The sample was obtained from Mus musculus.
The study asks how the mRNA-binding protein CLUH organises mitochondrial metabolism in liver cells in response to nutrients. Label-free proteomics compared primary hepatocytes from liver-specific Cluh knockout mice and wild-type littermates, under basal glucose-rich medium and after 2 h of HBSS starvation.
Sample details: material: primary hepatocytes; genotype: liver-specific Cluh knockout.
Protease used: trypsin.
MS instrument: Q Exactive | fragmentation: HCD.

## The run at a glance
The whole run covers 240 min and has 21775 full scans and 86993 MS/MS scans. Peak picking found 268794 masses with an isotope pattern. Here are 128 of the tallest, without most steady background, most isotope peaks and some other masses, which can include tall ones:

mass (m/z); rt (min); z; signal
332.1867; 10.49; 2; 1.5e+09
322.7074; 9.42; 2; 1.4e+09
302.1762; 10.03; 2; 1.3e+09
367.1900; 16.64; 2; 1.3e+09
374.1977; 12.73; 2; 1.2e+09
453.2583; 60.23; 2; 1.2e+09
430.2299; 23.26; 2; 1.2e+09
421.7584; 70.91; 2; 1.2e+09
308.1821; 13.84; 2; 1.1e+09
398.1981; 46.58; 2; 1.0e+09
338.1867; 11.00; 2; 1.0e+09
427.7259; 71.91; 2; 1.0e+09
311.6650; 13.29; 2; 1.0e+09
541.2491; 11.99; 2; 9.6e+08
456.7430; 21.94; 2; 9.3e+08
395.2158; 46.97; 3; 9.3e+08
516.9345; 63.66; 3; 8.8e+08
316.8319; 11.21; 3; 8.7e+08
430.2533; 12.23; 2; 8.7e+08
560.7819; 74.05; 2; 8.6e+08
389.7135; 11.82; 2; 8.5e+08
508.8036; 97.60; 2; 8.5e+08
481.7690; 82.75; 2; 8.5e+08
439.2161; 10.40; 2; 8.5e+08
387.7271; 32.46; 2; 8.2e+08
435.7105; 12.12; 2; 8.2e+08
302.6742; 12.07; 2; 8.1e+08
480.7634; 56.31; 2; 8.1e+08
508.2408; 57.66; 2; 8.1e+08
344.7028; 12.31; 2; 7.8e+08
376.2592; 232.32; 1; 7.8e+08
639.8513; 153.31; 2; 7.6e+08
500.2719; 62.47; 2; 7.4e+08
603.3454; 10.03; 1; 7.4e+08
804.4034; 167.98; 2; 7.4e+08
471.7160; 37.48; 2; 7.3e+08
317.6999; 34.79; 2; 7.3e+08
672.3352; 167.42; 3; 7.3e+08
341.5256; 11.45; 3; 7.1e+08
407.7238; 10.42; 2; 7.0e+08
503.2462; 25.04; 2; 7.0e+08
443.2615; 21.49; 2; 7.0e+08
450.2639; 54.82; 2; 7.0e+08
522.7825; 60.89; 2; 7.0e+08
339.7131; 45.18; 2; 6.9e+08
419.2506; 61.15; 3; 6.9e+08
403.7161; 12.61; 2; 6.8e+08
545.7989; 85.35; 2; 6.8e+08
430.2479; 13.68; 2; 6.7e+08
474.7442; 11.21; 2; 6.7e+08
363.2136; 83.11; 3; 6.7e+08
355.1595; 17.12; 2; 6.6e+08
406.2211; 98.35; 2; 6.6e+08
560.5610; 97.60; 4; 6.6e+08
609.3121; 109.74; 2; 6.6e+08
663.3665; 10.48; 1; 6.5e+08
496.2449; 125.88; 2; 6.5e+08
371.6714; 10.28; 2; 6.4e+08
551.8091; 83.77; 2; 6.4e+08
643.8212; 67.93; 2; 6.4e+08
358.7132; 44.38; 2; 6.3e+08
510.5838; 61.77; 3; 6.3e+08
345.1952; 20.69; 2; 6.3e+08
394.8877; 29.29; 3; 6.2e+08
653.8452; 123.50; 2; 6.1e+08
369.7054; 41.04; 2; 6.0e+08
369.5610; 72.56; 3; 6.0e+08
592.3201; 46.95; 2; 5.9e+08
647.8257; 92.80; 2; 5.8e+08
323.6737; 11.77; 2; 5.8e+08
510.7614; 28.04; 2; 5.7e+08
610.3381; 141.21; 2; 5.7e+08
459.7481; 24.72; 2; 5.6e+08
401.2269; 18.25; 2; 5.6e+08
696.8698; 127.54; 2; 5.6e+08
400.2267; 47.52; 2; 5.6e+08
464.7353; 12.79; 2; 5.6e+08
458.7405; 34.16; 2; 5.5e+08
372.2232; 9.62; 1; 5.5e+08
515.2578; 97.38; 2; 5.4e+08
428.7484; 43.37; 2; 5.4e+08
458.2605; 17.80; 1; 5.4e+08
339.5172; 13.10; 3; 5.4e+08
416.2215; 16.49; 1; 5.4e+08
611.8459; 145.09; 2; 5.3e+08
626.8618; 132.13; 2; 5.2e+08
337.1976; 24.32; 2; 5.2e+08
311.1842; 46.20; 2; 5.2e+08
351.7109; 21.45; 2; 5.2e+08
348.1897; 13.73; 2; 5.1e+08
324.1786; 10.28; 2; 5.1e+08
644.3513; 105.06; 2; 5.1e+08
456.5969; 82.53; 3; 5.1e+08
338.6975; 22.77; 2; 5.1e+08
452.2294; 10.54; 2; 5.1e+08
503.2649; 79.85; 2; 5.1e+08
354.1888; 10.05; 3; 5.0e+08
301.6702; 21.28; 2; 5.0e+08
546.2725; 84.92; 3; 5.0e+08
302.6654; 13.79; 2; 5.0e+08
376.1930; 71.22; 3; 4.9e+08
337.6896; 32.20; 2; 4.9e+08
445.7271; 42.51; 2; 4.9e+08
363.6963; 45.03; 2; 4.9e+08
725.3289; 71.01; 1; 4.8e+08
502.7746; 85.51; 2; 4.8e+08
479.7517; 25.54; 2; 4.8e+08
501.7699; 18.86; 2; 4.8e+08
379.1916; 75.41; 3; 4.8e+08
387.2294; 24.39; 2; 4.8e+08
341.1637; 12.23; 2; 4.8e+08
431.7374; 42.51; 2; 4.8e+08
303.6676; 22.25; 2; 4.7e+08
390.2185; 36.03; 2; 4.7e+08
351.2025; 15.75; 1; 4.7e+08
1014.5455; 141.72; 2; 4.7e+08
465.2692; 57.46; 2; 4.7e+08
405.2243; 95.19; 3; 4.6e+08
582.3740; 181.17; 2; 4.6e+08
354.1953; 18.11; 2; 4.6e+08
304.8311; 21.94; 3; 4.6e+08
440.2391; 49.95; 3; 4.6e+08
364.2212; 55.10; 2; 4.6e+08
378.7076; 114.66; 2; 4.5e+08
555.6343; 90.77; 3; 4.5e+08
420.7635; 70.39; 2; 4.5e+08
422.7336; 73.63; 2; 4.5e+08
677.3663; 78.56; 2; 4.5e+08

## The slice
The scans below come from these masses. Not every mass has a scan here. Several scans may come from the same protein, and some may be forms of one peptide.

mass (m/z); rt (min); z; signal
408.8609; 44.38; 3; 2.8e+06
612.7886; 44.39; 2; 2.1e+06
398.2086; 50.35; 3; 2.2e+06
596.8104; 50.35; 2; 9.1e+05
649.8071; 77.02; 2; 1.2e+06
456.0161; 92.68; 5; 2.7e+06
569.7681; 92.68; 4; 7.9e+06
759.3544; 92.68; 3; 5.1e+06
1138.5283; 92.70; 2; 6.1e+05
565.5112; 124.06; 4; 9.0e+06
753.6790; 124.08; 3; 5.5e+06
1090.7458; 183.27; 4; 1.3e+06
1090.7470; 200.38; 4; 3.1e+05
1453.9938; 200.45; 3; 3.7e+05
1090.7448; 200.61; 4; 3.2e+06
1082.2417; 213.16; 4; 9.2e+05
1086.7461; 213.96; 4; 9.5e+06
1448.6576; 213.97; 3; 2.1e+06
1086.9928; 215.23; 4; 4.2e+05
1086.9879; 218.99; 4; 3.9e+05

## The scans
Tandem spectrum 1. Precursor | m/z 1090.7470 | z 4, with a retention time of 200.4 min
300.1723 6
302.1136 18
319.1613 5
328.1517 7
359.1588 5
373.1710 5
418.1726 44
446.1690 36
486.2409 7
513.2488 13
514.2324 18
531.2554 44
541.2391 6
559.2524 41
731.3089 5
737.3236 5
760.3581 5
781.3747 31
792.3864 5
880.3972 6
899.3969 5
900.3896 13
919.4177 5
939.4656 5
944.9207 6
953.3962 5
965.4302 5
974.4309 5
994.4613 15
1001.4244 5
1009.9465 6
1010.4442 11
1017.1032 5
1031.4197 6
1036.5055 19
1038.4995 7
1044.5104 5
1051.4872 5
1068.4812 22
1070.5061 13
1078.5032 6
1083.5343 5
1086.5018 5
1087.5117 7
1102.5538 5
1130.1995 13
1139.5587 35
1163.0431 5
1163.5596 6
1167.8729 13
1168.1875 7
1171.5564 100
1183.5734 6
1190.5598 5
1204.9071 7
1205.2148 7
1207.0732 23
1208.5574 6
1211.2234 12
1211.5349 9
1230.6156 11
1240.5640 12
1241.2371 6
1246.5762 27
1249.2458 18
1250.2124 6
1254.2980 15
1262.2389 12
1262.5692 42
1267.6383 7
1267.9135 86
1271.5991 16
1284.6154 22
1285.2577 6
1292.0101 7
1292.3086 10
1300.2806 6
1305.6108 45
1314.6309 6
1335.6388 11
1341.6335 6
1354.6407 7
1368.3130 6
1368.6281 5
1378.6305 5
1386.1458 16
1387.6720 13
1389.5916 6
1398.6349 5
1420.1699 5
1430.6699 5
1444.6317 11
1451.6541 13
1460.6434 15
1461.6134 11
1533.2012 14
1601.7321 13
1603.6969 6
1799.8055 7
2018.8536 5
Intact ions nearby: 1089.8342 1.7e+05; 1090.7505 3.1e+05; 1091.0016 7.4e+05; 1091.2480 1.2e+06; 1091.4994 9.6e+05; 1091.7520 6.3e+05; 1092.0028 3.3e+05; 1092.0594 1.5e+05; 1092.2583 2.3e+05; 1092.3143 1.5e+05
Peptide matches:
1. GSDWLGDQDAIHYMTEQAPASVVELENYGM[+15.9949]PFSRTEDGK [99%]
What each peak is:
300.1723  int. WL
302.1136  int. DW
319.1613  y3
359.1588  int. TEQ
418.1726  a4
446.1690  b4
531.2554  a5
541.2391  b5-H2O
559.2524  b5
731.3089  b7
781.3747  y21 3+
792.3864  y7
880.3972  y15 2+
939.4656  y8
944.9207  y16 2+
974.4309  b17 2+
994.4613  y17 2+
1001.4244  b18-NH3 2+
1009.9465  b18 2+
1010.4442  b18 2+ isotope
1036.5055  y9
1078.5032  y19-H2O 2+
1086.5018  p-NH3 4+
1087.5117  y19 2+
1139.5587  y21-CH4SO 2+
1163.0431  y21-NH3 2+
1167.8729  y31 3+
1171.5564  y21 2+
1207.0732  y22 2+
1240.5640  y11
1262.5692  y23-NH3 2+
1267.9135  y34 3+
1305.6108  y35 3+
1335.6388  y24 2+
1386.1458  y25 2+
1451.6541  y26 2+
1533.2012  y27 2+
1601.7321  y28 2+
2018.8536  b18

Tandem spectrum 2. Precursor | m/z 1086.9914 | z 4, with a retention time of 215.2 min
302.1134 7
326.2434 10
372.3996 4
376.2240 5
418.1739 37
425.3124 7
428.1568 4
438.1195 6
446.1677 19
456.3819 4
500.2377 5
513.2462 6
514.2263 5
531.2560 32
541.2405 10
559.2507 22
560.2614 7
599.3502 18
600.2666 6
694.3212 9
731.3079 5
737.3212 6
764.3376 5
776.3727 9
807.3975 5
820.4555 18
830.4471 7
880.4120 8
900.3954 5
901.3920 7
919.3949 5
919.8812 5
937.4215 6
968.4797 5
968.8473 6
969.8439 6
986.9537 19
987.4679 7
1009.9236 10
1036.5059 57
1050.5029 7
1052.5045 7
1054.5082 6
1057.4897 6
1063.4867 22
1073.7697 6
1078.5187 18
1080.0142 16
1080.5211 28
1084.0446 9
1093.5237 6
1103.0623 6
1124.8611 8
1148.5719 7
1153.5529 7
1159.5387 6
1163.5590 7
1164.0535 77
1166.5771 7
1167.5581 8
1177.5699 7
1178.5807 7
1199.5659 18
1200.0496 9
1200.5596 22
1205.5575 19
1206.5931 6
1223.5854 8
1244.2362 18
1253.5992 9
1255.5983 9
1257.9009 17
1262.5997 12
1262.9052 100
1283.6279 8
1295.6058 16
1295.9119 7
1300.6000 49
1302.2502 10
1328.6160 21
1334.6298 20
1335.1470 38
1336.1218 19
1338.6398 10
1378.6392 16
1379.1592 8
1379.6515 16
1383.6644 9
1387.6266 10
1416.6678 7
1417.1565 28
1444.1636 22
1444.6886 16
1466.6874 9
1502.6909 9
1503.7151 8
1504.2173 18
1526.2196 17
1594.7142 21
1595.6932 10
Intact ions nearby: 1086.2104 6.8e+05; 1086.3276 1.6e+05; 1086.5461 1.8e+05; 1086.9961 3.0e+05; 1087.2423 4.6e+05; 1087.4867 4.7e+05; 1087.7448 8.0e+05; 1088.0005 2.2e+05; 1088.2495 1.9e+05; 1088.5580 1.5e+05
Against scan 1, this peptide measures about 15.02 Da lighter. Shared peaks include that scan's b4, b5, b7, b18 2+ and y9. Shifted by that mass, divided by the ion's charge: that scan's y16 2+ to 937.4215, y17 2+ to 986.9537, y19 2+ to 1080.0142, y21 2+ to 1164.0535, y21 3+ to 776.3727.
Peptide matches:
1. GSDWLGDQDAIHYMTEQAPASVVELEN[+0.9840]YGMPFSRTEDGK [85%]
What each peak is:
418.1739  a4
428.1568  b4-H2O
446.1677  b4
531.2560  a5
541.2405  b5-H2O
559.2507  b5
694.3212  y12 2+
731.3079  b7
776.3727  y21 3+
901.3920  b16-H2O 2+
937.4215  y16 2+
986.9537  y17 2+
1009.9236  b18 2+
1036.5059  y9
1080.0142  y19 2+
1080.5211  y19 2+ isotope
1164.0535  y21 2+
1167.5581  y10
1199.5659  y22 2+
1205.5575  y32 3+
1262.9052  y34 3+
1300.6000  y35 3+
1378.6392  y25 2+
1387.6266  y12
1444.1636  y26 2+

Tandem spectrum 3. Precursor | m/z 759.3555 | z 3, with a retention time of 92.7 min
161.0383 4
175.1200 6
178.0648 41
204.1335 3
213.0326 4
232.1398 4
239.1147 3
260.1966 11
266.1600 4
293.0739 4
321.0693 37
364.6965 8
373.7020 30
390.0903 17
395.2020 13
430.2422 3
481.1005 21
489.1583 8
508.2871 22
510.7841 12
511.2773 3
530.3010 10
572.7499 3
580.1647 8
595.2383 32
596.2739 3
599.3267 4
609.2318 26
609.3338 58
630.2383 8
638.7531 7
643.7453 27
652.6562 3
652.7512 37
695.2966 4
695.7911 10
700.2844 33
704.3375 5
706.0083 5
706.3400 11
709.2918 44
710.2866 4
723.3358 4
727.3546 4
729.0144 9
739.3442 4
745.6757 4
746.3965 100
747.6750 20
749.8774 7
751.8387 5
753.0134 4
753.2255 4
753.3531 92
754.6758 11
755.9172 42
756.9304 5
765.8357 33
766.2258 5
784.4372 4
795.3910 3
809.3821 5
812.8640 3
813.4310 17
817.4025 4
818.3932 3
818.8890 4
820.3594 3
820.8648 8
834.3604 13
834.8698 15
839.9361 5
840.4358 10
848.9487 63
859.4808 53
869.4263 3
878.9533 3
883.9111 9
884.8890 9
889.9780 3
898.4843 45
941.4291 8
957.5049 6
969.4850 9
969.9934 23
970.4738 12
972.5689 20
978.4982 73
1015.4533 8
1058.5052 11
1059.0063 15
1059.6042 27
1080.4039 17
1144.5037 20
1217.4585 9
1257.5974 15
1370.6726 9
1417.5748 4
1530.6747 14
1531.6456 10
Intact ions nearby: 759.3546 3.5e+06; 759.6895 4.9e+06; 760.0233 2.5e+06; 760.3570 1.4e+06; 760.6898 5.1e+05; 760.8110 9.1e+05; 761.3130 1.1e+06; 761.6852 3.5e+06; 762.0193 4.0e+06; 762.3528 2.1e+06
Peptide matches:
1. C[+57.0215]C[+57.0215]C[+57.0215]VADRTGHSLLHTLYGR [99%]
What each peak is:
175.1200  y1
232.1398  y2
239.1147  int. HT
293.0739  a2
321.0693  b2
364.6965  y6-H2O 2+
373.7020  y6 2+
395.2020  y3
430.2422  y7 2+
481.1005  b3
508.2871  y4
530.3010  y9 2+
580.1647  b4
599.3267  y16 3+
609.2318  b10 2+
609.3338  y5
643.7453  b11-H2O 2+
652.7512  b11 2+
700.2844  b12-H2O 2+
706.0083  y18 3+
706.3400  y18 3+ isotope
709.2918  b12 2+
746.3965  y6
753.3531  p-H2O 3+
755.9172  y13 2+
765.8357  b13 2+
766.2258  b6
813.4310  y14 2+
834.3604  b14 2+
834.8698  b14 2+ isotope
839.9361  y15-H2O 2+
840.4358  y15-NH3 2+
848.9487  y15 2+
859.4808  y7
884.8890  b15 2+
889.9780  y16-NH3 2+
898.4843  y16 2+
941.4291  b16 2+
969.4850  y17-H2O 2+
969.9934  y17-NH3 2+
972.5689  y8
978.4982  y17 2+
1058.5052  y18 2+
1059.0063  y18 2+ isotope
1059.6042  y9
1080.4039  b9
1217.4585  b10
1417.5748  b12
1530.6747  b13

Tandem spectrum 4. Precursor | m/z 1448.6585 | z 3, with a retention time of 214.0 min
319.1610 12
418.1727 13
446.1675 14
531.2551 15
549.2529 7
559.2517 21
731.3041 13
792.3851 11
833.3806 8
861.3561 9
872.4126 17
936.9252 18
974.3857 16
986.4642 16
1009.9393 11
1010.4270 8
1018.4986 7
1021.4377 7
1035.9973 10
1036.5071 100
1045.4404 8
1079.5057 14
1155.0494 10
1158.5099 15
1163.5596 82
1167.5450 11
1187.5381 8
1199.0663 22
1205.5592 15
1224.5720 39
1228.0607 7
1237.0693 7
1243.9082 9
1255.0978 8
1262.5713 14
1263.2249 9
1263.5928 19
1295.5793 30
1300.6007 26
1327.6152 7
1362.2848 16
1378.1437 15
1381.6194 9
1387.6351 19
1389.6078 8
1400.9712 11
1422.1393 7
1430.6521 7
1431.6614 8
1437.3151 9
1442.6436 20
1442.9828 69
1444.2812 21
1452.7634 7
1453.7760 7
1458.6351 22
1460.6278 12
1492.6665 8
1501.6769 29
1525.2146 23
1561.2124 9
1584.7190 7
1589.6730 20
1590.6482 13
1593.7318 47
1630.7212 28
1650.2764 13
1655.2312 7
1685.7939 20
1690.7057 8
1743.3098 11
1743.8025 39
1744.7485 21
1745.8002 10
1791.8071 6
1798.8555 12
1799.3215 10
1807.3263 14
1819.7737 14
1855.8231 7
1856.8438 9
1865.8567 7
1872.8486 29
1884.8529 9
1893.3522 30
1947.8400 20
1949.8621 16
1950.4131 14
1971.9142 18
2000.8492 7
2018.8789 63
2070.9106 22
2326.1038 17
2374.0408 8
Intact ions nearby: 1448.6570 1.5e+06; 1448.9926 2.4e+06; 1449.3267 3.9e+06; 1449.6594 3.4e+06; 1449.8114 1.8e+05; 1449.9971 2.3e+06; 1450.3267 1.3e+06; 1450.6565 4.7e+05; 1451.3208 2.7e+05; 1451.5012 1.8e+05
Against scan 2, this peptide measures about 0.98 Da lighter. Recurring here: that scan's b4, b5, b7, b18 2+, y9, y10 and y12. Moved by the same mass, divided by the ion's charge: that scan's y16 2+ to 936.9252, y17 2+ to 986.4642, y19 2+ to 1079.5057, y21 2+ to 1163.5596, y22 2+ to 1199.0663.
Peptide matches:
1. GSDWLGDQDAIHYMTEQAPASVVELENYGMPFSRTEDGK [99%]
What each peak is:
319.1610  y3
418.1727  a4
446.1675  b4
531.2551  a5
549.2529  y5
559.2517  b5
731.3041  b7
792.3851  y7
872.4126  y15 2+
936.9252  y16 2+
974.3857  b9
986.4642  y17 2+
1009.9393  b18 2+
1018.4986  y9-H2O
1035.9973  y18 2+
1036.5071  y9
1045.4404  b10
1079.5057  y19 2+
1155.0494  y21-NH3 2+
1158.5099  b11
1163.5596  y21 2+
1167.5450  y10
1199.0663  y22 2+
1224.5720  y11
1228.0607  b23-NH3 2+
1295.5793  b12
1327.6152  y24 2+
1378.1437  y25 2+
1387.6351  y12
1422.1393  b26 2+
1442.6436  p-H2O 3+
1442.9828  p-NH3 3+
1458.6351  b13
1501.6769  y13
1525.2146  y27 2+
1584.7190  y28-H2O 2+
1589.6730  b14
1593.7318  y28 2+
1630.7212  y14
1650.2764  y29 2+
1685.7939  y30 2+
1690.7057  b15
1743.3098  y31 2+
1743.8025  y15
1807.3263  y32 2+
1819.7737  b16
1855.8231  y16-NH3
1872.8486  y16
1884.8529  y34-NH3 2+
1893.3522  y34 2+
1947.8400  b17
1971.9142  y17
2000.8492  b18-H2O
2018.8789  b18
2070.9106  b37 2+
2326.1038  y21

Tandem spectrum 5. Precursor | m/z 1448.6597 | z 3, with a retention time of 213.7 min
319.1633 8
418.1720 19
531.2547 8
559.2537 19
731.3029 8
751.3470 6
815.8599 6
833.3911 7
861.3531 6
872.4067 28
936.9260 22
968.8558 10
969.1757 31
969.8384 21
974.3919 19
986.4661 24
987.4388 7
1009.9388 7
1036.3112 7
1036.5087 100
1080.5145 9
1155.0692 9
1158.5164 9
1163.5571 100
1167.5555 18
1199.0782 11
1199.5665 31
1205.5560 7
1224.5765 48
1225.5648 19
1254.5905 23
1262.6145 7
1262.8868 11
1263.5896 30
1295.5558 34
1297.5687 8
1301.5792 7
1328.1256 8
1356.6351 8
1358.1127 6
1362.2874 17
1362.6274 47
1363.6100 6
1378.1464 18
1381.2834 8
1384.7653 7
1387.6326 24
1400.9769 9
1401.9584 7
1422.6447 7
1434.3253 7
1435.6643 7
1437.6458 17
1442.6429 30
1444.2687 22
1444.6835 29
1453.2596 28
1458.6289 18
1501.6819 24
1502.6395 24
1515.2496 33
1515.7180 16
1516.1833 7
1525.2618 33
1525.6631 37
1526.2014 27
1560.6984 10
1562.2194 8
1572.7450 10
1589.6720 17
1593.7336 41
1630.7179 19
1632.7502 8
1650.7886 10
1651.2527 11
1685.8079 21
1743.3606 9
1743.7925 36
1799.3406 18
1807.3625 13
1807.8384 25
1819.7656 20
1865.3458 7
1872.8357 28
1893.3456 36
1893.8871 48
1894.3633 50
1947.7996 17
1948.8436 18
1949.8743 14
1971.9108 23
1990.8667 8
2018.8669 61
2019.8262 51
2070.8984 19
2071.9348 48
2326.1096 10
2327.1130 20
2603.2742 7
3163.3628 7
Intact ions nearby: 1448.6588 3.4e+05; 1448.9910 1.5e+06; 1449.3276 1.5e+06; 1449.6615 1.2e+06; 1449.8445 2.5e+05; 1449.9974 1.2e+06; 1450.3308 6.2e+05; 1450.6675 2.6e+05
The same precursor as scan 4 and at about the same time. The peaks in common include scan 4's y21, y21 2+, y22 2+, y25 2+, y28 2+, y30 2+, y32 2+ and y34 2+.
Peptide matches:
1. GSDWLGDQDAIHYMTEQAPASVVELENYGMPFSRTEDGK [99%]
What each peak is:
319.1633  y3
531.2547  a5
559.2537  b5
731.3029  b7
751.3470  y13 2+
815.8599  y14 2+
872.4067  y15 2+
936.9260  y16 2+
974.3919  b9
986.4661  y17 2+
1009.9388  b18 2+
1036.5087  y9
1158.5164  b11
1163.5571  y21 2+
1167.5555  y10
1199.0782  y22 2+
1224.5765  y11
1254.5905  y23-NH3 2+
1295.5558  b12
1378.1464  y25 2+
1387.6326  y12
1442.6429  p-H2O 3+
1458.6289  b13
1501.6819  y13
1516.1833  y27-H2O 2+
1560.6984  b28 2+
1589.6720  b14
1593.7336  y28 2+
1630.7179  y14
1685.8079  y30 2+
1743.7925  y15
1807.3625  y32 2+
1819.7656  b16
1872.8357  y16
1893.3456  y34 2+
1947.7996  b17
1948.8436  b35 2+
1949.8743  y35 2+
1971.9108  y17
1990.8667  a18
2018.8669  b18
2070.8984  b37 2+
2326.1096  y21
2327.1130  y21 isotope

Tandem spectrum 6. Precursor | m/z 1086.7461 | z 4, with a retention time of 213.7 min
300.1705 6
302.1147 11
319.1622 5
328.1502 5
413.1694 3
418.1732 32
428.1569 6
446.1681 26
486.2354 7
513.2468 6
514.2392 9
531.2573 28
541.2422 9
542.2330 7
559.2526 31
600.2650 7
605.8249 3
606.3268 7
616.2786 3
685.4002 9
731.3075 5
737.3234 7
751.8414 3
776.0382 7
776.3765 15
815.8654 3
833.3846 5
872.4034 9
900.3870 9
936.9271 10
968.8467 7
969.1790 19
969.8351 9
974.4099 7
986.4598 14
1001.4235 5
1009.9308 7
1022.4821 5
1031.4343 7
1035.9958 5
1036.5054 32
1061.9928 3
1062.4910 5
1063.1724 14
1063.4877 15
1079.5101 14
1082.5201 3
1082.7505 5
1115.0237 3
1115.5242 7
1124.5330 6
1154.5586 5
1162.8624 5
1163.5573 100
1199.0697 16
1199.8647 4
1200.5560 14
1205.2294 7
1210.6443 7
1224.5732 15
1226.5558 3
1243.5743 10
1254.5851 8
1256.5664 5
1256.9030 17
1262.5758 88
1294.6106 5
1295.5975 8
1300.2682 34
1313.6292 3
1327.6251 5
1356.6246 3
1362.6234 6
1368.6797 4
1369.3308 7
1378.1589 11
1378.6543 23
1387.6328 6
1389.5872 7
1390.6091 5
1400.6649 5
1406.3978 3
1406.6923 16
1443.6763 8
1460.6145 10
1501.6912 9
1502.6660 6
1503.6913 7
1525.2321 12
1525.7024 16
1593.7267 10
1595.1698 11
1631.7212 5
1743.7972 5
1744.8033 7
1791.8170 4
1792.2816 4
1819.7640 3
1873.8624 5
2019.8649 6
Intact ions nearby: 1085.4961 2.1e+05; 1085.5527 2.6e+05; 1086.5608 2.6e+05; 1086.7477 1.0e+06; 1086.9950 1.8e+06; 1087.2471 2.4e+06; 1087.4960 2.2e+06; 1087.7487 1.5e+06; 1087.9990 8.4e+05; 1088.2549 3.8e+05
Same neutral mass as scan 4, at another charge and at about the same time. Recurring here: that scan's y17 2+, y18 2+, y19 2+, y21 2+, y22 2+, y24 2+, y25 2+ and y28 2+.
Peptide matches:
1. GSDWLGDQDAIHYMTEQAPASVVELENYGMPFSRTEDGK [99%]
What each peak is:
300.1705  int. WL
302.1147  int. DW
319.1622  y3
418.1732  a4
428.1569  b4-H2O
446.1681  b4
531.2573  a5
541.2422  b5-H2O
559.2526  b5
616.2786  b6
731.3075  b7
776.0382  y21 3+
776.3765  y21 3+ isotope
815.8654  y14 2+
872.4034  y15 2+
936.9271  y16 2+
974.4099  b17 2+
986.4598  y17 2+
1001.4235  b18-NH3 2+
1009.9308  b18 2+
1035.9958  y18 2+
1036.5054  y9
1079.5101  y19 2+
1115.0237  y20 2+
1115.5242  y20 2+ isotope
1154.5586  y21-H2O 2+
1163.5573  y21 2+
1199.0697  y22 2+
1205.2294  y32 3+
1224.5732  y11
1243.5743  y33 3+
1254.5851  y23-NH3 2+
1262.5758  y34 3+
1300.2682  y35 3+
1327.6251  y24 2+
1378.1589  y25 2+
1378.6543  y25 2+ isotope
1387.6328  y12
1443.6763  y26 2+
1501.6912  y13
1593.7267  y28 2+
1743.7972  y15
1744.8033  y15 isotope
1819.7640  b16

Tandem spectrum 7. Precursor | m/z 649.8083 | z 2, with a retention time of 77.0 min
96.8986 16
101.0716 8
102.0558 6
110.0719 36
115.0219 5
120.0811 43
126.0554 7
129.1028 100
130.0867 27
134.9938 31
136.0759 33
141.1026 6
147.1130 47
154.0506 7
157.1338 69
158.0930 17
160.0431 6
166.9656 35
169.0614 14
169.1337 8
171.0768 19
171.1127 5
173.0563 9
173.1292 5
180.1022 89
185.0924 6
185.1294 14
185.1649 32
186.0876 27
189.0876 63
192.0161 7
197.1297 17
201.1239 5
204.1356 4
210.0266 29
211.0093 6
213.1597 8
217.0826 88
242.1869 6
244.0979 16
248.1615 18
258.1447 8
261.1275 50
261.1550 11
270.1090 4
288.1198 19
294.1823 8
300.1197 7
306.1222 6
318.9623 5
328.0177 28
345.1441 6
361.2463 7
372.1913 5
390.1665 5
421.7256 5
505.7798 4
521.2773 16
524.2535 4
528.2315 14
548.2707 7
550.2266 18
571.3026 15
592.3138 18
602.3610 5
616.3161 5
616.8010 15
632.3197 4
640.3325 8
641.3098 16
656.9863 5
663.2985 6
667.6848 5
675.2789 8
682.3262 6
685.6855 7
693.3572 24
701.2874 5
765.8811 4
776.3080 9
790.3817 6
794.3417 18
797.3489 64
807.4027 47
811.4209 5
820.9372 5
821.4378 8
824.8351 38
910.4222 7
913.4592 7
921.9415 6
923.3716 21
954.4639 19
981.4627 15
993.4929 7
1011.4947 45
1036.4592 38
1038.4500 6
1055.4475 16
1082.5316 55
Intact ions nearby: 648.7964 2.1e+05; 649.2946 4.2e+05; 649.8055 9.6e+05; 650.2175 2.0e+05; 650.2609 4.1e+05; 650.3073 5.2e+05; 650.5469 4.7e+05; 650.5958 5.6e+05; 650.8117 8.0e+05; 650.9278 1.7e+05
Peptide matches:
1. SEAGFNTAC[+57.0215]LTK [99%]
What each peak is:
102.0558  imm(E)
120.0811  imm(F)
129.1028  y1-H2O
130.0867  y1-NH3
147.1130  y1
189.0876  a2
217.0826  b2
248.1615  y2
270.1090  b3-H2O
288.1198  b3
345.1441  b4
361.2463  y3
521.2773  y4
592.3138  y5
693.3572  y6
790.3817  y7-NH3
807.4027  y7
993.4929  y9-H2O
1011.4947  y9
1082.5316  y10

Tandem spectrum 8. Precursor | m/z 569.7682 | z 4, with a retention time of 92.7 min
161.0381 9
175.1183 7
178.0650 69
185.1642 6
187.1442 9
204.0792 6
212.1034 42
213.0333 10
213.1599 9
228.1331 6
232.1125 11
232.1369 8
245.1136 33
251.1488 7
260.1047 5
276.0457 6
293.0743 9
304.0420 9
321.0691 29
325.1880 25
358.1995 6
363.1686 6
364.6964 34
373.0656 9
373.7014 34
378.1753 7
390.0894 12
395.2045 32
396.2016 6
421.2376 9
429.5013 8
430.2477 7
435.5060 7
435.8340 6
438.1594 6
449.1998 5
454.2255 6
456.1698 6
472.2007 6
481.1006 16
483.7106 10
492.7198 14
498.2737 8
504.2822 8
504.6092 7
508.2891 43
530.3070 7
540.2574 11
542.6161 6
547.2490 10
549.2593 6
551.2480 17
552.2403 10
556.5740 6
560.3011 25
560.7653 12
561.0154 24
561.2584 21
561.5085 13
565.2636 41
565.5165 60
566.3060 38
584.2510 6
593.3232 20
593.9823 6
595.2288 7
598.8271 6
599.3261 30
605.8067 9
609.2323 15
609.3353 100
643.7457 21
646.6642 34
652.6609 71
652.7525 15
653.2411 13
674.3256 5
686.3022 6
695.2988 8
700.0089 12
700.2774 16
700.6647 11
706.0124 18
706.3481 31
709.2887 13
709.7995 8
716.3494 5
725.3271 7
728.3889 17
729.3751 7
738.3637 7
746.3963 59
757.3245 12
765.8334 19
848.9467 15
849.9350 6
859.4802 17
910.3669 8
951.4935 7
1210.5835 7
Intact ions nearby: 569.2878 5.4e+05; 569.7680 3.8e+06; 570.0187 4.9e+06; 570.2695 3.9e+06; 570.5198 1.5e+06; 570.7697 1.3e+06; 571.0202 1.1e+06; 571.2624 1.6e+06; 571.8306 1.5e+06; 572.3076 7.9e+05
Same neutral mass as scan 3, in a different charge state and at about the same time. Recurring here: that scan's y6, y6 2+, y7, y7 2+, y9 2+, y15 2+, y16 3+ and y18 3+.
Peptide matches:
1. C[+57.0215]C[+57.0215]C[+57.0215]VADRTGHSLLHTLYGR [99%]
What each peak is:
175.1183  y1
232.1125  int. C[+57.0215]V-CO
232.1369  y2
251.1488  int. LH
260.1047  int. C[+57.0215]V
293.0743  a2
321.0691  b2
364.6964  y6-H2O 2+
373.7014  y6 2+
378.1753  y3-NH3
395.2045  y3
421.2376  y7-H2O 2+
430.2477  y7 2+
435.5060  b11 3+
481.1006  b3
504.2822  y13 3+
508.2891  y4
530.3070  y9 2+
542.6161  y14 3+
556.5740  b14 3+
565.2636  p-H2O 4+
565.5165  p-NH3 4+
566.3060  y15 3+
598.8271  y10 2+
599.3261  y16 3+
609.2323  b10 2+
609.3353  y5
643.7457  b11-H2O 2+
652.6609  y17 3+
652.7525  b11 2+
700.2774  b12-H2O 2+
706.0124  y18 3+
706.3481  y18 3+ isotope
709.2887  b12 2+
728.3889  y6-H2O
729.3751  y6-NH3
746.3963  y6
757.3245  b13-NH3 2+
765.8334  b13 2+
848.9467  y15 2+
859.4802  y7

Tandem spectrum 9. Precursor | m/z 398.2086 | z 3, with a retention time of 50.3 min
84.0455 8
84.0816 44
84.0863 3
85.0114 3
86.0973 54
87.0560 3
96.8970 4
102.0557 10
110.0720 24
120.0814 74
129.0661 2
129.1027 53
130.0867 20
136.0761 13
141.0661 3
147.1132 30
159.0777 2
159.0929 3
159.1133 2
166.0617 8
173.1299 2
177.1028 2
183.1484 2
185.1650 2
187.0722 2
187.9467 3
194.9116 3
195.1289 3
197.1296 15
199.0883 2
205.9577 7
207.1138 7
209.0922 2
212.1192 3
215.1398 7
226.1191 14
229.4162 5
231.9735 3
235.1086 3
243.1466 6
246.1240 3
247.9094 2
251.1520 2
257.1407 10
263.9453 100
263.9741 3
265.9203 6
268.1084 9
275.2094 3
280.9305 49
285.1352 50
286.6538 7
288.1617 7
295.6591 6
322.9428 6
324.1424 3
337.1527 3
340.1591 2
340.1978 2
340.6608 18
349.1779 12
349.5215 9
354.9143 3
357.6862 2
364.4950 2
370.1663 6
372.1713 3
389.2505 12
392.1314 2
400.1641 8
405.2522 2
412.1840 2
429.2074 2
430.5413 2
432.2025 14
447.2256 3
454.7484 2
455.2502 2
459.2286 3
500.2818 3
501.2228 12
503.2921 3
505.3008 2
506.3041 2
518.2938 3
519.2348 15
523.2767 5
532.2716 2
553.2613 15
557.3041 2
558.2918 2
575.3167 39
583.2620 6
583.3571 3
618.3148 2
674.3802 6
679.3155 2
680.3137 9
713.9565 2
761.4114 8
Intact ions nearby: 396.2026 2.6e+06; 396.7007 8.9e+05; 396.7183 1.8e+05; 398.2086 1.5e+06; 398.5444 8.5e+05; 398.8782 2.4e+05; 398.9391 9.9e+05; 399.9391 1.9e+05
Peptide matches:
1. FHFSVGENKK [99%]
What each peak is:
84.0455  imm(E-H2O)
84.0816  imm(K-NH3)
87.0560  imm(N)
102.0557  imm(E)
110.0720  imm(H)
120.0814  imm(F)
129.1027  y1-H2O
130.0867  y1-NH3
147.1132  y1
195.1289  y3 2+
257.1407  a2
275.2094  y2
285.1352  b2
288.1617  y5 2+
389.2505  y3
429.2074  int. GENK
432.2025  b3
454.7484  y8 2+
455.2502  y8 2+ isotope
500.2818  y4-H2O
501.2228  b4-H2O
518.2938  y4
519.2348  b4
523.2767  y9 2+
557.3041  y5-H2O
558.2918  y5-NH3
575.3167  y5
618.3148  b5
674.3802  y6
761.4114  y7

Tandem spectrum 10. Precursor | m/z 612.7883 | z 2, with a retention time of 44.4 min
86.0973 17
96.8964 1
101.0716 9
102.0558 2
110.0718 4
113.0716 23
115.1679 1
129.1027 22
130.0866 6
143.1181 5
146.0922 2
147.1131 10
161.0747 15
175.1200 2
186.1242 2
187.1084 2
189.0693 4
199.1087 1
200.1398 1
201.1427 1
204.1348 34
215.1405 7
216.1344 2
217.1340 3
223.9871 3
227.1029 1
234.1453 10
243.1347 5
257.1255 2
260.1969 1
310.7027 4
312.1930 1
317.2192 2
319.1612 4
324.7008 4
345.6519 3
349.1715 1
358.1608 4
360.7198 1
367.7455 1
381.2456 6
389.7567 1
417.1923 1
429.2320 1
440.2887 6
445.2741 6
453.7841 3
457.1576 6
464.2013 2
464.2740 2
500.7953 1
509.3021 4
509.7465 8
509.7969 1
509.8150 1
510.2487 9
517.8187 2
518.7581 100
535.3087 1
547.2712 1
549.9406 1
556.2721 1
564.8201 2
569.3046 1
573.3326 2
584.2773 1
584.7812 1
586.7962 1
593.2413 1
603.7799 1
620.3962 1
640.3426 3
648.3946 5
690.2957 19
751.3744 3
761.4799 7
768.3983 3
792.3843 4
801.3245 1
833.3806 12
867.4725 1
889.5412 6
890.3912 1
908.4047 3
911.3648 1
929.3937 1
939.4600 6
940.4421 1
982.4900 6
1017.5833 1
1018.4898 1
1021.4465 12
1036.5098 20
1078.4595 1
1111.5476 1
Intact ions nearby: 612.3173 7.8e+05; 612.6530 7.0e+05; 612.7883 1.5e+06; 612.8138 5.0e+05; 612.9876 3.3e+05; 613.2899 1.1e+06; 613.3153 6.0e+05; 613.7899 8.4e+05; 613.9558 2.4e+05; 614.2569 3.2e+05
Relative to scan 4, this peptide measures about 3119.39 Da lighter. Shared peaks include scan 4's y3, y7 and y9.
Peptide matches:
1. GMPFSRTEDGK [99%]
What each peak is:
102.0558  imm(E)
129.1027  y1-H2O
130.0866  y1-NH3
147.1131  y1
161.0747  a2
186.1242  y2-H2O
187.1084  y2-NH3
189.0693  b2
204.1348  y2
319.1612  y3
509.7465  y9-H2O 2+
510.2487  y9-NH3 2+
518.7581  y9 2+
584.2773  y10 2+
584.7812  y10 2+ isotope
603.7799  p-H2O 2+
792.3843  y7
939.4600  y8
1018.4898  y9-H2O
1021.4465  b9
1036.5098  y9
1078.4595  b10

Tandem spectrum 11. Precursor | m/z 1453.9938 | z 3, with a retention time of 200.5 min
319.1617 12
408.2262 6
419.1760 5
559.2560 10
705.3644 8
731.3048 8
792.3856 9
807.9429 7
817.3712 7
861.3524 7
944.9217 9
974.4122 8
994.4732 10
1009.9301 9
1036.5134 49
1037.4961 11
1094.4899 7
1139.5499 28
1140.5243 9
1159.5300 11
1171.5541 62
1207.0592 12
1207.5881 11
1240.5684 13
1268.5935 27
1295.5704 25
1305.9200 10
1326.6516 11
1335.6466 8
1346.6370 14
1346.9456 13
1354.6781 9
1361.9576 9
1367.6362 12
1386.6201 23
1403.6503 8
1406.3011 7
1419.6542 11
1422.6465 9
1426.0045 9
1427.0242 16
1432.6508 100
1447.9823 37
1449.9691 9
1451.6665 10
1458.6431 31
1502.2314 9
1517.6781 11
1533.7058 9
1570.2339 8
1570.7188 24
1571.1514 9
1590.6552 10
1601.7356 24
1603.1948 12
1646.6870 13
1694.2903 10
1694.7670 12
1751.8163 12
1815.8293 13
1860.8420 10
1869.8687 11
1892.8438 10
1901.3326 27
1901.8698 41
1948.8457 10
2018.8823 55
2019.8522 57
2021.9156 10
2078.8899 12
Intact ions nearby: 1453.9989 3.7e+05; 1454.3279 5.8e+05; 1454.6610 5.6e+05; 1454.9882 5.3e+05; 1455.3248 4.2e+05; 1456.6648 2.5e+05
The same neutral mass as scan 1, at another charge and at about the same time. Recurring here: scan 1's y11, y16 2+, y17 2+, y21 2+, y22 2+, y24 2+, y26 2+ and y28 2+.
Peptide matches:
1. GSDWLGDQDAIHYMTEQAPASVVELENYGM[+15.9949]PFSRTEDGK [99%]
What each peak is:
319.1617  y3
559.2560  b5
705.3644  y6
731.3048  b7
792.3856  y7
944.9217  y16 2+
974.4122  b17 2+
994.4732  y17 2+
1009.9301  b18 2+
1036.5134  y9
1171.5541  y21 2+
1207.0592  y22 2+
1240.5684  y11
1295.5704  b12
1335.6466  y24 2+
1367.6362  y36 3+
1386.6201  y12-NH3
1403.6503  y12
1432.6508  p-CH4SO 3+
1447.9823  p-H2O 3+
1451.6665  y26 2+
1458.6431  b13
1517.6781  y13
1601.7356  y28 2+
1646.6870  y14
1892.8438  y34-NH3 2+
1901.3326  y34 2+
2018.8823  b18
2078.8899  b37 2+

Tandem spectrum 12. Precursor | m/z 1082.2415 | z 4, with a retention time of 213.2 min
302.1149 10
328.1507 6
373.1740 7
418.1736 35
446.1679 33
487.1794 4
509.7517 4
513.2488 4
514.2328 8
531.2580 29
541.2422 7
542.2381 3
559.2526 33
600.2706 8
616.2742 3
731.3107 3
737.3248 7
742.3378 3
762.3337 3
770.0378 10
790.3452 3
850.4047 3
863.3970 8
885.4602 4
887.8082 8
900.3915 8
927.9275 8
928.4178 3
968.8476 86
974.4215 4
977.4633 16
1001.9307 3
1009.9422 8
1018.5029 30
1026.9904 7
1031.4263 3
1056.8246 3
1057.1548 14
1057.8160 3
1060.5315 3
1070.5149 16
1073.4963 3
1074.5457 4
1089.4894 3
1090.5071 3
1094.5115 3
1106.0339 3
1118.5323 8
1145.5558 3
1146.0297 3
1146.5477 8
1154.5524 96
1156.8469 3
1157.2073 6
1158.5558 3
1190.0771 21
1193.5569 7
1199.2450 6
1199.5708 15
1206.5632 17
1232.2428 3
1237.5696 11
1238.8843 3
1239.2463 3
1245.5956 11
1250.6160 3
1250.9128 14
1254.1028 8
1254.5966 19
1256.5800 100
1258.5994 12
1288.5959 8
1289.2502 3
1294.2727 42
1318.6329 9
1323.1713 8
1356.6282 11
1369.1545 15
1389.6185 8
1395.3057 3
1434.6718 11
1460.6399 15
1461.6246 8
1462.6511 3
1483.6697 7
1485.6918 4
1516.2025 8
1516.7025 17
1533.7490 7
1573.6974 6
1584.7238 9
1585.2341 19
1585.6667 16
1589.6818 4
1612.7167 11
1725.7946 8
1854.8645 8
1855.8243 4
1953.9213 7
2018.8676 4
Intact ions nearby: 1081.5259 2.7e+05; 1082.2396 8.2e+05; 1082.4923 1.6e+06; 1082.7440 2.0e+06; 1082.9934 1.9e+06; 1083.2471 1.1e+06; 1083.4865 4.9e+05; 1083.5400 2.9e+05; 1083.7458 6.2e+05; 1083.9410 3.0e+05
Peptide matches:
1. GSDWLGDQDAIHYMTEQAPASVVELENYGMPFSRTED[-18.0106]GK [45%]
2. GSDWLGDQDAIHYMTEQAPASVVELENYGMPFS[-18.0106]RTEDGK [15%]
3. GSDWLGDQDAIHYMTEQAPASVVELENYGMPFSRT[-18.0106]EDGK [15%]
4. GSDWLGDQDAIHYMTEQAPASVVELENYGMPFSRTE[-18.0106]DGK [10%]
What each peak is for the first candidate:
302.1149  int. DW
418.1736  a4
446.1679  b4
509.7517  y9 2+
531.2580  a5
541.2422  b5-H2O
559.2526  b5
616.2742  b6
731.3107  b7
742.3378  y13 2+
770.0378  y21 3+
863.3970  y15 2+
927.9275  y16 2+
974.4215  b17 2+
977.4633  y17 2+
1009.9422  b18 2+
1018.5029  y9
1026.9904  y18 2+
1056.8246  y28 3+
1070.5149  y19 2+
1094.5115  y29 3+
1106.0339  y20 2+
1145.5558  y21-H2O 2+
1146.0297  y21-NH3 2+
1154.5524  y21 2+
1190.0771  y22 2+
1199.2450  y32 3+
1199.5708  y32 3+ isotope
1206.5632  y11
1237.5696  y33 3+
1245.5956  y23-NH3 2+
1254.1028  y23 2+
1254.5966  y23 2+ isotope
1256.5800  y34 3+
1294.2727  y35 3+
1318.6329  y24 2+
1369.1545  y25 2+
1434.6718  y26 2+
1483.6697  y13
1516.2025  y27 2+
1516.7025  y27 2+ isotope
1584.7238  y28 2+
1585.2341  y28 2+ isotope
1589.6818  b14
1612.7167  y14
1725.7946  y15
1854.8645  y16
1855.8243  y33 2+
1953.9213  y17
2018.8676  b18

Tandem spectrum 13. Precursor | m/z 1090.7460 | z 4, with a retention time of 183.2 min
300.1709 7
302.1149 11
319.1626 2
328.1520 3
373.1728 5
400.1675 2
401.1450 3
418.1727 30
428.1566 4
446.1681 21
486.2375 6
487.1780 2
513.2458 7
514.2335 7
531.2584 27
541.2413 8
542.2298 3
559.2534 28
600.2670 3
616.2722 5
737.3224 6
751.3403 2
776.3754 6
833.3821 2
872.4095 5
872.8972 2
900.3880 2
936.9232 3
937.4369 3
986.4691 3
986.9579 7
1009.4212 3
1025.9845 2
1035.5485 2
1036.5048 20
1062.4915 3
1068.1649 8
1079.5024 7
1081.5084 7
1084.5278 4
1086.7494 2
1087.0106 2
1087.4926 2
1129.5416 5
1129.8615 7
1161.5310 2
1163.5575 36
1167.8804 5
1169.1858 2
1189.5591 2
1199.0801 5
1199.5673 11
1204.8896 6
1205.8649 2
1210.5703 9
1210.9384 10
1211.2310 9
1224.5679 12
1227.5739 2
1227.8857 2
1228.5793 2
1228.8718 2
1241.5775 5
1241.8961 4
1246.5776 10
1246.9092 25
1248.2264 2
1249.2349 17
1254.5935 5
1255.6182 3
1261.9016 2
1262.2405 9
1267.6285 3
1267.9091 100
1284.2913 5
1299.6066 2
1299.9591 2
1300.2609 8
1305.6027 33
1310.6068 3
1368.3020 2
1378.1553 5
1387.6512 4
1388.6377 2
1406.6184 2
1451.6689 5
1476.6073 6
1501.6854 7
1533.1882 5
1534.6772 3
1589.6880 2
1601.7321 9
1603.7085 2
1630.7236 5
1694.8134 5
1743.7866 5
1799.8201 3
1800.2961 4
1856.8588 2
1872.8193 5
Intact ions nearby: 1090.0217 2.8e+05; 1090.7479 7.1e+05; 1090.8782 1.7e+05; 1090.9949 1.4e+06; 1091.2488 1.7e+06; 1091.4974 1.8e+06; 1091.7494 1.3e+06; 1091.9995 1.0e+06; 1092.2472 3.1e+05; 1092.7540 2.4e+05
The same precursor as scan 1, but 17 min earlier. A modification may sit on another residue here, which would move the fragments between the two sites. Shared peaks include that scan's y3, y9, y26 2+, y27 2+, y28 2+, y31 3+, y34 3+ and y35 3+.
Peptide matches:
1. GSDWLGDQDAIHYM[+15.9949]TEQAPASVVELENYGMPFSRTEDGK [99%]
What each peak is:
300.1709  int. WL
302.1149  int. DW
319.1626  y3
418.1727  a4
428.1566  b4-H2O
446.1681  b4
531.2584  a5
541.2413  b5-H2O
559.2534  b5
616.2722  b6
751.3403  y13 2+
872.4095  y15 2+
936.9232  y16 2+
986.4691  y17 2+
1009.4212  b18-NH3 2+
1036.5048  y9
1068.1649  y28 3+
1079.5024  y19 2+
1129.5416  y30 3+
1163.5575  y21 2+
1167.8804  y31 3+
1199.0801  y22 2+
1210.5703  y32 3+
1224.5679  y11
1254.5935  y23-NH3 2+
1267.9091  y34 3+
1305.6027  y35 3+
1378.1553  y25 2+
1387.6512  y12
1451.6689  y26 2+
1501.6854  y13
1533.1882  y27 2+
1601.7321  y28 2+
1630.7236  y14
1743.7866  y15
1872.8193  y16

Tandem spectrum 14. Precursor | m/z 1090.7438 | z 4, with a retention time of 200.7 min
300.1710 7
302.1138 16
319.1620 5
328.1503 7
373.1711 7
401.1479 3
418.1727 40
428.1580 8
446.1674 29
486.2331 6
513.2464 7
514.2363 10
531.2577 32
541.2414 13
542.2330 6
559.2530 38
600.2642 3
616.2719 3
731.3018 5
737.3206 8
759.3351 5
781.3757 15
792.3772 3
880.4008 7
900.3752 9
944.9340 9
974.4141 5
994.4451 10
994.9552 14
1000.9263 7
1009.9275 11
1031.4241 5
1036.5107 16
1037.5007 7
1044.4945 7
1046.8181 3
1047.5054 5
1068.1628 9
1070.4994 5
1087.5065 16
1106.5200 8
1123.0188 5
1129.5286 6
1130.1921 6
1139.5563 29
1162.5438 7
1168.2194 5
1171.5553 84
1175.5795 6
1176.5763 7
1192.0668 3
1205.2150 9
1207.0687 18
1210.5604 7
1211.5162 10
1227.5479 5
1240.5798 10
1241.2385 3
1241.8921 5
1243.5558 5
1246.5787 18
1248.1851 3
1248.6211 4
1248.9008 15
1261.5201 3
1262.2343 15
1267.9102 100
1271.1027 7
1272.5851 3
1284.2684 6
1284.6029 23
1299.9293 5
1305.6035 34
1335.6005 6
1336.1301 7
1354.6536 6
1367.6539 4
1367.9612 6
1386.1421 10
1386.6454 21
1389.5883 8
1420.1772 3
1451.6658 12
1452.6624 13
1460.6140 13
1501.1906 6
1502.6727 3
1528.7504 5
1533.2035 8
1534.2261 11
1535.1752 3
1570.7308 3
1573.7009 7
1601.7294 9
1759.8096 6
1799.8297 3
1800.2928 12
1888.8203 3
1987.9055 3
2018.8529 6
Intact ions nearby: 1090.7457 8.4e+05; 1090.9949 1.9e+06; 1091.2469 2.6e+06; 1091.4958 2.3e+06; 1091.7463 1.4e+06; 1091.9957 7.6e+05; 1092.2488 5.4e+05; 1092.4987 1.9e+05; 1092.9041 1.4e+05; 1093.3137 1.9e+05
Same precursor as scan 13, but 17 min later. A modification may sit on another residue here, which would move the fragments between the two sites. Recurring here: that scan's y26 2+, y27 2+, y28 2+, y28 3+, y30 3+, y32 3+, y34 3+ and y35 3+.
Peptide matches:
1. GSDWLGDQDAIHYMTEQAPASVVELENYGM[+15.9949]PFSRTEDGK [99%]
What each peak is:
300.1710  int. WL
302.1138  int. DW
319.1620  y3
418.1727  a4
428.1580  b4-H2O
446.1674  b4
531.2577  a5
541.2414  b5-H2O
559.2530  b5
616.2719  b6
731.3018  b7
759.3351  y13 2+
781.3757  y21 3+
792.3772  y7
880.4008  y15 2+
944.9340  y16 2+
974.4141  b17 2+
994.4451  y17 2+
994.9552  y17 2+ isotope
1000.9263  b18-H2O 2+
1009.9275  b18 2+
1036.5107  y9
1068.1628  y28 3+
1087.5065  y19 2+
1123.0188  y20 2+
1129.5286  y30 3+
1139.5563  y21-CH4SO 2+
1162.5438  y21-H2O 2+
1171.5553  y21 2+
1207.0687  y22 2+
1210.5604  y32 3+
1227.5479  b23-H2O 2+
1240.5798  y11
1248.9008  y33 3+
1267.9102  y34 3+
1271.1027  y23 2+
1305.6035  y35 3+
1386.1421  y25 2+
1386.6454  y25 2+ isotope
1451.6658  y26 2+
1501.1906  y27-CH4SO 2+
1533.2035  y27 2+
1601.7294  y28 2+
1759.8096  y15
1888.8203  y16
1987.9055  y17
2018.8529  b18

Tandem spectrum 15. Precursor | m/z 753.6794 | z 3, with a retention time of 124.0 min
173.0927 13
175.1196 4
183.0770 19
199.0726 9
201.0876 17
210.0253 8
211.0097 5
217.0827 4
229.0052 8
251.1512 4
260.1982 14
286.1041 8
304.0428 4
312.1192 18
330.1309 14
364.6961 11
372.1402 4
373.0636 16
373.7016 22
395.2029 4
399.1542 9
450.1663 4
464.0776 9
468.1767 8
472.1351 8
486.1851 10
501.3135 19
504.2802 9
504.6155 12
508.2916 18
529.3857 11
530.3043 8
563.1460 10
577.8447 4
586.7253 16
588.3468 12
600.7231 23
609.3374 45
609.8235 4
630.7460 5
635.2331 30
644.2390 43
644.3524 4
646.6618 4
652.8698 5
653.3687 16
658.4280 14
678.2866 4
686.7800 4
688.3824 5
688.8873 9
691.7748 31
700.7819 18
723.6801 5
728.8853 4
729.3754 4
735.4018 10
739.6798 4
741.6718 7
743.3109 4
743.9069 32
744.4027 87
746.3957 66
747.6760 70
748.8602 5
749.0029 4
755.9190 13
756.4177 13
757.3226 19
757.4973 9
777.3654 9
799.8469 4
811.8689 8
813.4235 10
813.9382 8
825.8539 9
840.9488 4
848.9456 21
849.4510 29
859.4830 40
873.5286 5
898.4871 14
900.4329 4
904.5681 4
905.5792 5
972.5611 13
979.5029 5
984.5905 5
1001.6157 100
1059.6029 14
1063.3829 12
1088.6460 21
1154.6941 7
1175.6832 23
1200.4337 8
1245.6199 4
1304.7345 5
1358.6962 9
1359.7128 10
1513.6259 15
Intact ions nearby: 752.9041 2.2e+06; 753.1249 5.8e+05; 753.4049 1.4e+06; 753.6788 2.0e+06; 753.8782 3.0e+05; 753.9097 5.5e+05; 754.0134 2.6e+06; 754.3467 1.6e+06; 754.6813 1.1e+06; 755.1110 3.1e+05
Compared with scan 8, the neutral mass is about 17.03 Da lighter. Shared peaks include that scan's y3, y4, y5, y6, y6 2+, y7, y9 2+ and y15 2+. Moved by the same mass, divided by the ion's charge: scan 8's b2 to 304.0428, b3 to 464.0776, b10 2+ to 600.7231, b11 2+ to 644.2390, b12 2+ to 700.7819.
Peptide matches:
1. C[+39.9949]C[+57.0215]C[+57.0215]VADRTGHSLLHTLYGR [90%]
What each peak is:
175.1196  y1
251.1512  int. LH
304.0428  b2
364.6961  y6-H2O 2+
373.7016  y6 2+
395.2029  y3
464.0776  b3
508.2916  y4
530.3043  y9 2+
563.1460  b4
600.7231  b10 2+
609.3374  y5
635.2331  b11-H2O 2+
644.2390  b11 2+
691.7748  b12-H2O 2+
700.7819  b12 2+
729.3754  y6-NH3
746.3957  y6
747.6760  p-H2O 3+
755.9190  y13 2+
756.4177  y13 2+ isotope
757.3226  b13 2+
813.4235  y14 2+
825.8539  b14 2+
848.9456  y15 2+
849.4510  y15 2+ isotope
859.4830  y7
898.4871  y16 2+
972.5611  y8
1059.6029  y9
1063.3829  b9
1200.4337  b10
1513.6259  b13

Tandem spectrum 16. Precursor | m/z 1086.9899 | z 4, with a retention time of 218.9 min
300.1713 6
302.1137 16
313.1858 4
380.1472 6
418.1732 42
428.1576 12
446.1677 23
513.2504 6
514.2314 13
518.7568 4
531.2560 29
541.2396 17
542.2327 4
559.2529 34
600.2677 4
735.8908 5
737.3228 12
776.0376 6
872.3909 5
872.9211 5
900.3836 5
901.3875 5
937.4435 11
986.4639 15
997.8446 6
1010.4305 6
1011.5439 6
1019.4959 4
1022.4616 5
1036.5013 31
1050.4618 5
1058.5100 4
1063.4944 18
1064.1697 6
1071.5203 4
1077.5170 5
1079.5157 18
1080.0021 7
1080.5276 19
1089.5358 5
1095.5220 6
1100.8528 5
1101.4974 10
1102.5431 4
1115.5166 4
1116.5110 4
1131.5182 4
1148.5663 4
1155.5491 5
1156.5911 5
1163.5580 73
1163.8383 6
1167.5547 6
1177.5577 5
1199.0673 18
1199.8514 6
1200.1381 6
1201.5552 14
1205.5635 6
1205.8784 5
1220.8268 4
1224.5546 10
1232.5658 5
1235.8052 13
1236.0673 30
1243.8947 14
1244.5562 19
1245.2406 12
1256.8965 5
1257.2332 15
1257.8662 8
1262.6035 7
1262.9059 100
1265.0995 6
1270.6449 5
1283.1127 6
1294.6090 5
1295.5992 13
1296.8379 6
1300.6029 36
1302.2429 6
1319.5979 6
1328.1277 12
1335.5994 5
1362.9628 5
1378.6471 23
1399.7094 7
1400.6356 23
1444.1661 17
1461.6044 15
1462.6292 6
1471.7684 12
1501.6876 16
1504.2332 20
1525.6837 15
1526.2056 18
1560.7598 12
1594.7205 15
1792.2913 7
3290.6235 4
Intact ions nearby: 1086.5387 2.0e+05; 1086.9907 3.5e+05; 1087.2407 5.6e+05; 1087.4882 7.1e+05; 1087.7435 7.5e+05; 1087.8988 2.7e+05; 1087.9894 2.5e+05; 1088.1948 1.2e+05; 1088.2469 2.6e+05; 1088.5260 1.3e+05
The same precursor as scan 2, but 4 min later. A modification may sit on another residue here, which would move the fragments between the two sites. Recurring here: that scan's b5, y9, y10, y25 2+, y26 2+, y32 3+, y34 3+ and y35 3+.
Peptide matches:
1. GSDWLGDQDAIHYMTEQ[+0.9840]APASVVELENYGMPFSRTEDGK [85%]
What each peak is:
300.1713  int. WL
302.1137  int. DW
418.1732  a4
428.1576  b4-H2O
446.1677  b4
518.7568  y9 2+
531.2560  a5
541.2396  b5-H2O
559.2529  b5
776.0376  y21 3+
872.3909  y15 2+
901.3875  b16-H2O 2+
986.4639  y17 2+
1010.4305  b18 2+
1019.4959  y9-NH3
1036.5013  y9
1079.5157  y19 2+
1100.8528  y29 3+
1163.5580  y21 2+
1167.5547  y10
1199.0673  y22 2+
1205.5635  y32 3+
1224.5546  y11
1243.8947  y33 3+
1262.9059  y34 3+
1300.6029  y35 3+
1319.5979  y24-NH3 2+
1328.1277  y24 2+
1378.6471  y25 2+
1444.1661  y26 2+
1501.6876  y13
1525.6837  y27 2+

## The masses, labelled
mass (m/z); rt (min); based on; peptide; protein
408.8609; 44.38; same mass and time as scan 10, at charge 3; GMPFSRTEDGK; Sdha
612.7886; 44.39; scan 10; GMPFSRTEDGK; Sdha
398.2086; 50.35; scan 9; FHFSVGENKK; Sdha
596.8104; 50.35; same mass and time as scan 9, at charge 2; FHFSVGENKK; Sdha
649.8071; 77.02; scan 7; SEAGFNTAC[+57.0215]LTK; Sdha
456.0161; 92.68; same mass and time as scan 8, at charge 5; C[+57.0215]C[+57.0215]C[+57.0215]VADRTGHSLLHTLYGR; Sdha
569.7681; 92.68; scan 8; C[+57.0215]C[+57.0215]C[+57.0215]VADRTGHSLLHTLYGR; Sdha
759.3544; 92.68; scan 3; C[+57.0215]C[+57.0215]C[+57.0215]VADRTGHSLLHTLYGR; Sdha
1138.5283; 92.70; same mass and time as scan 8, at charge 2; C[+57.0215]C[+57.0215]C[+57.0215]VADRTGHSLLHTLYGR; Sdha
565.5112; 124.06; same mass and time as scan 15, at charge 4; C[+39.9949]C[+57.0215]C[+57.0215]VADRTGHSLLHTLYGR; Sdha
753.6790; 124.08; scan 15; C[+39.9949]C[+57.0215]C[+57.0215]VADRTGHSLLHTLYGR; Sdha
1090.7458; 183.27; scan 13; GSDWLGDQDAIHYM[+15.9949]TEQAPASVVELENYGMPFSRTEDGK; Sdha
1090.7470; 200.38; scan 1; GSDWLGDQDAIHYMTEQAPASVVELENYGM[+15.9949]PFSRTEDGK; Sdha
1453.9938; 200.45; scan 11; GSDWLGDQDAIHYMTEQAPASVVELENYGM[+15.9949]PFSRTEDGK; Sdha
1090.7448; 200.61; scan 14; GSDWLGDQDAIHYMTEQAPASVVELENYGM[+15.9949]PFSRTEDGK; Sdha
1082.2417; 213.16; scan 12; GSDWLGDQDAIHYMTEQAPASVVELENYGMPFSRTED[-18.0106]GK (site uncertain); Sdha
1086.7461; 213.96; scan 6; GSDWLGDQDAIHYMTEQAPASVVELENYGMPFSRTEDGK; Sdha
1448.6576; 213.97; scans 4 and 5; GSDWLGDQDAIHYMTEQAPASVVELENYGMPFSRTEDGK; Sdha
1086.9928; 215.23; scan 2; GSDWLGDQDAIHYMTEQAPASVVELEN[+0.9840]YGMPFSRTEDGK; Sdha
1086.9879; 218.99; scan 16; GSDWLGDQDAIHYMTEQ[+0.9840]APASVVELENYGMPFSRTEDGK; Sdha

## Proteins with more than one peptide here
- Scans 1, 2, 3, 4, 5, 6, 7, 8, 9, 10, 11, 12, 13, 14, 15 and 16: 5 peptides of Succinate dehydrogenase [ubiquinone] flavoprotein subunit, mitochondrial (Sdha, Q8K2B3). These scans cover residues 33-42, 81-92, 129-167 and 189-207 of its 664 residues.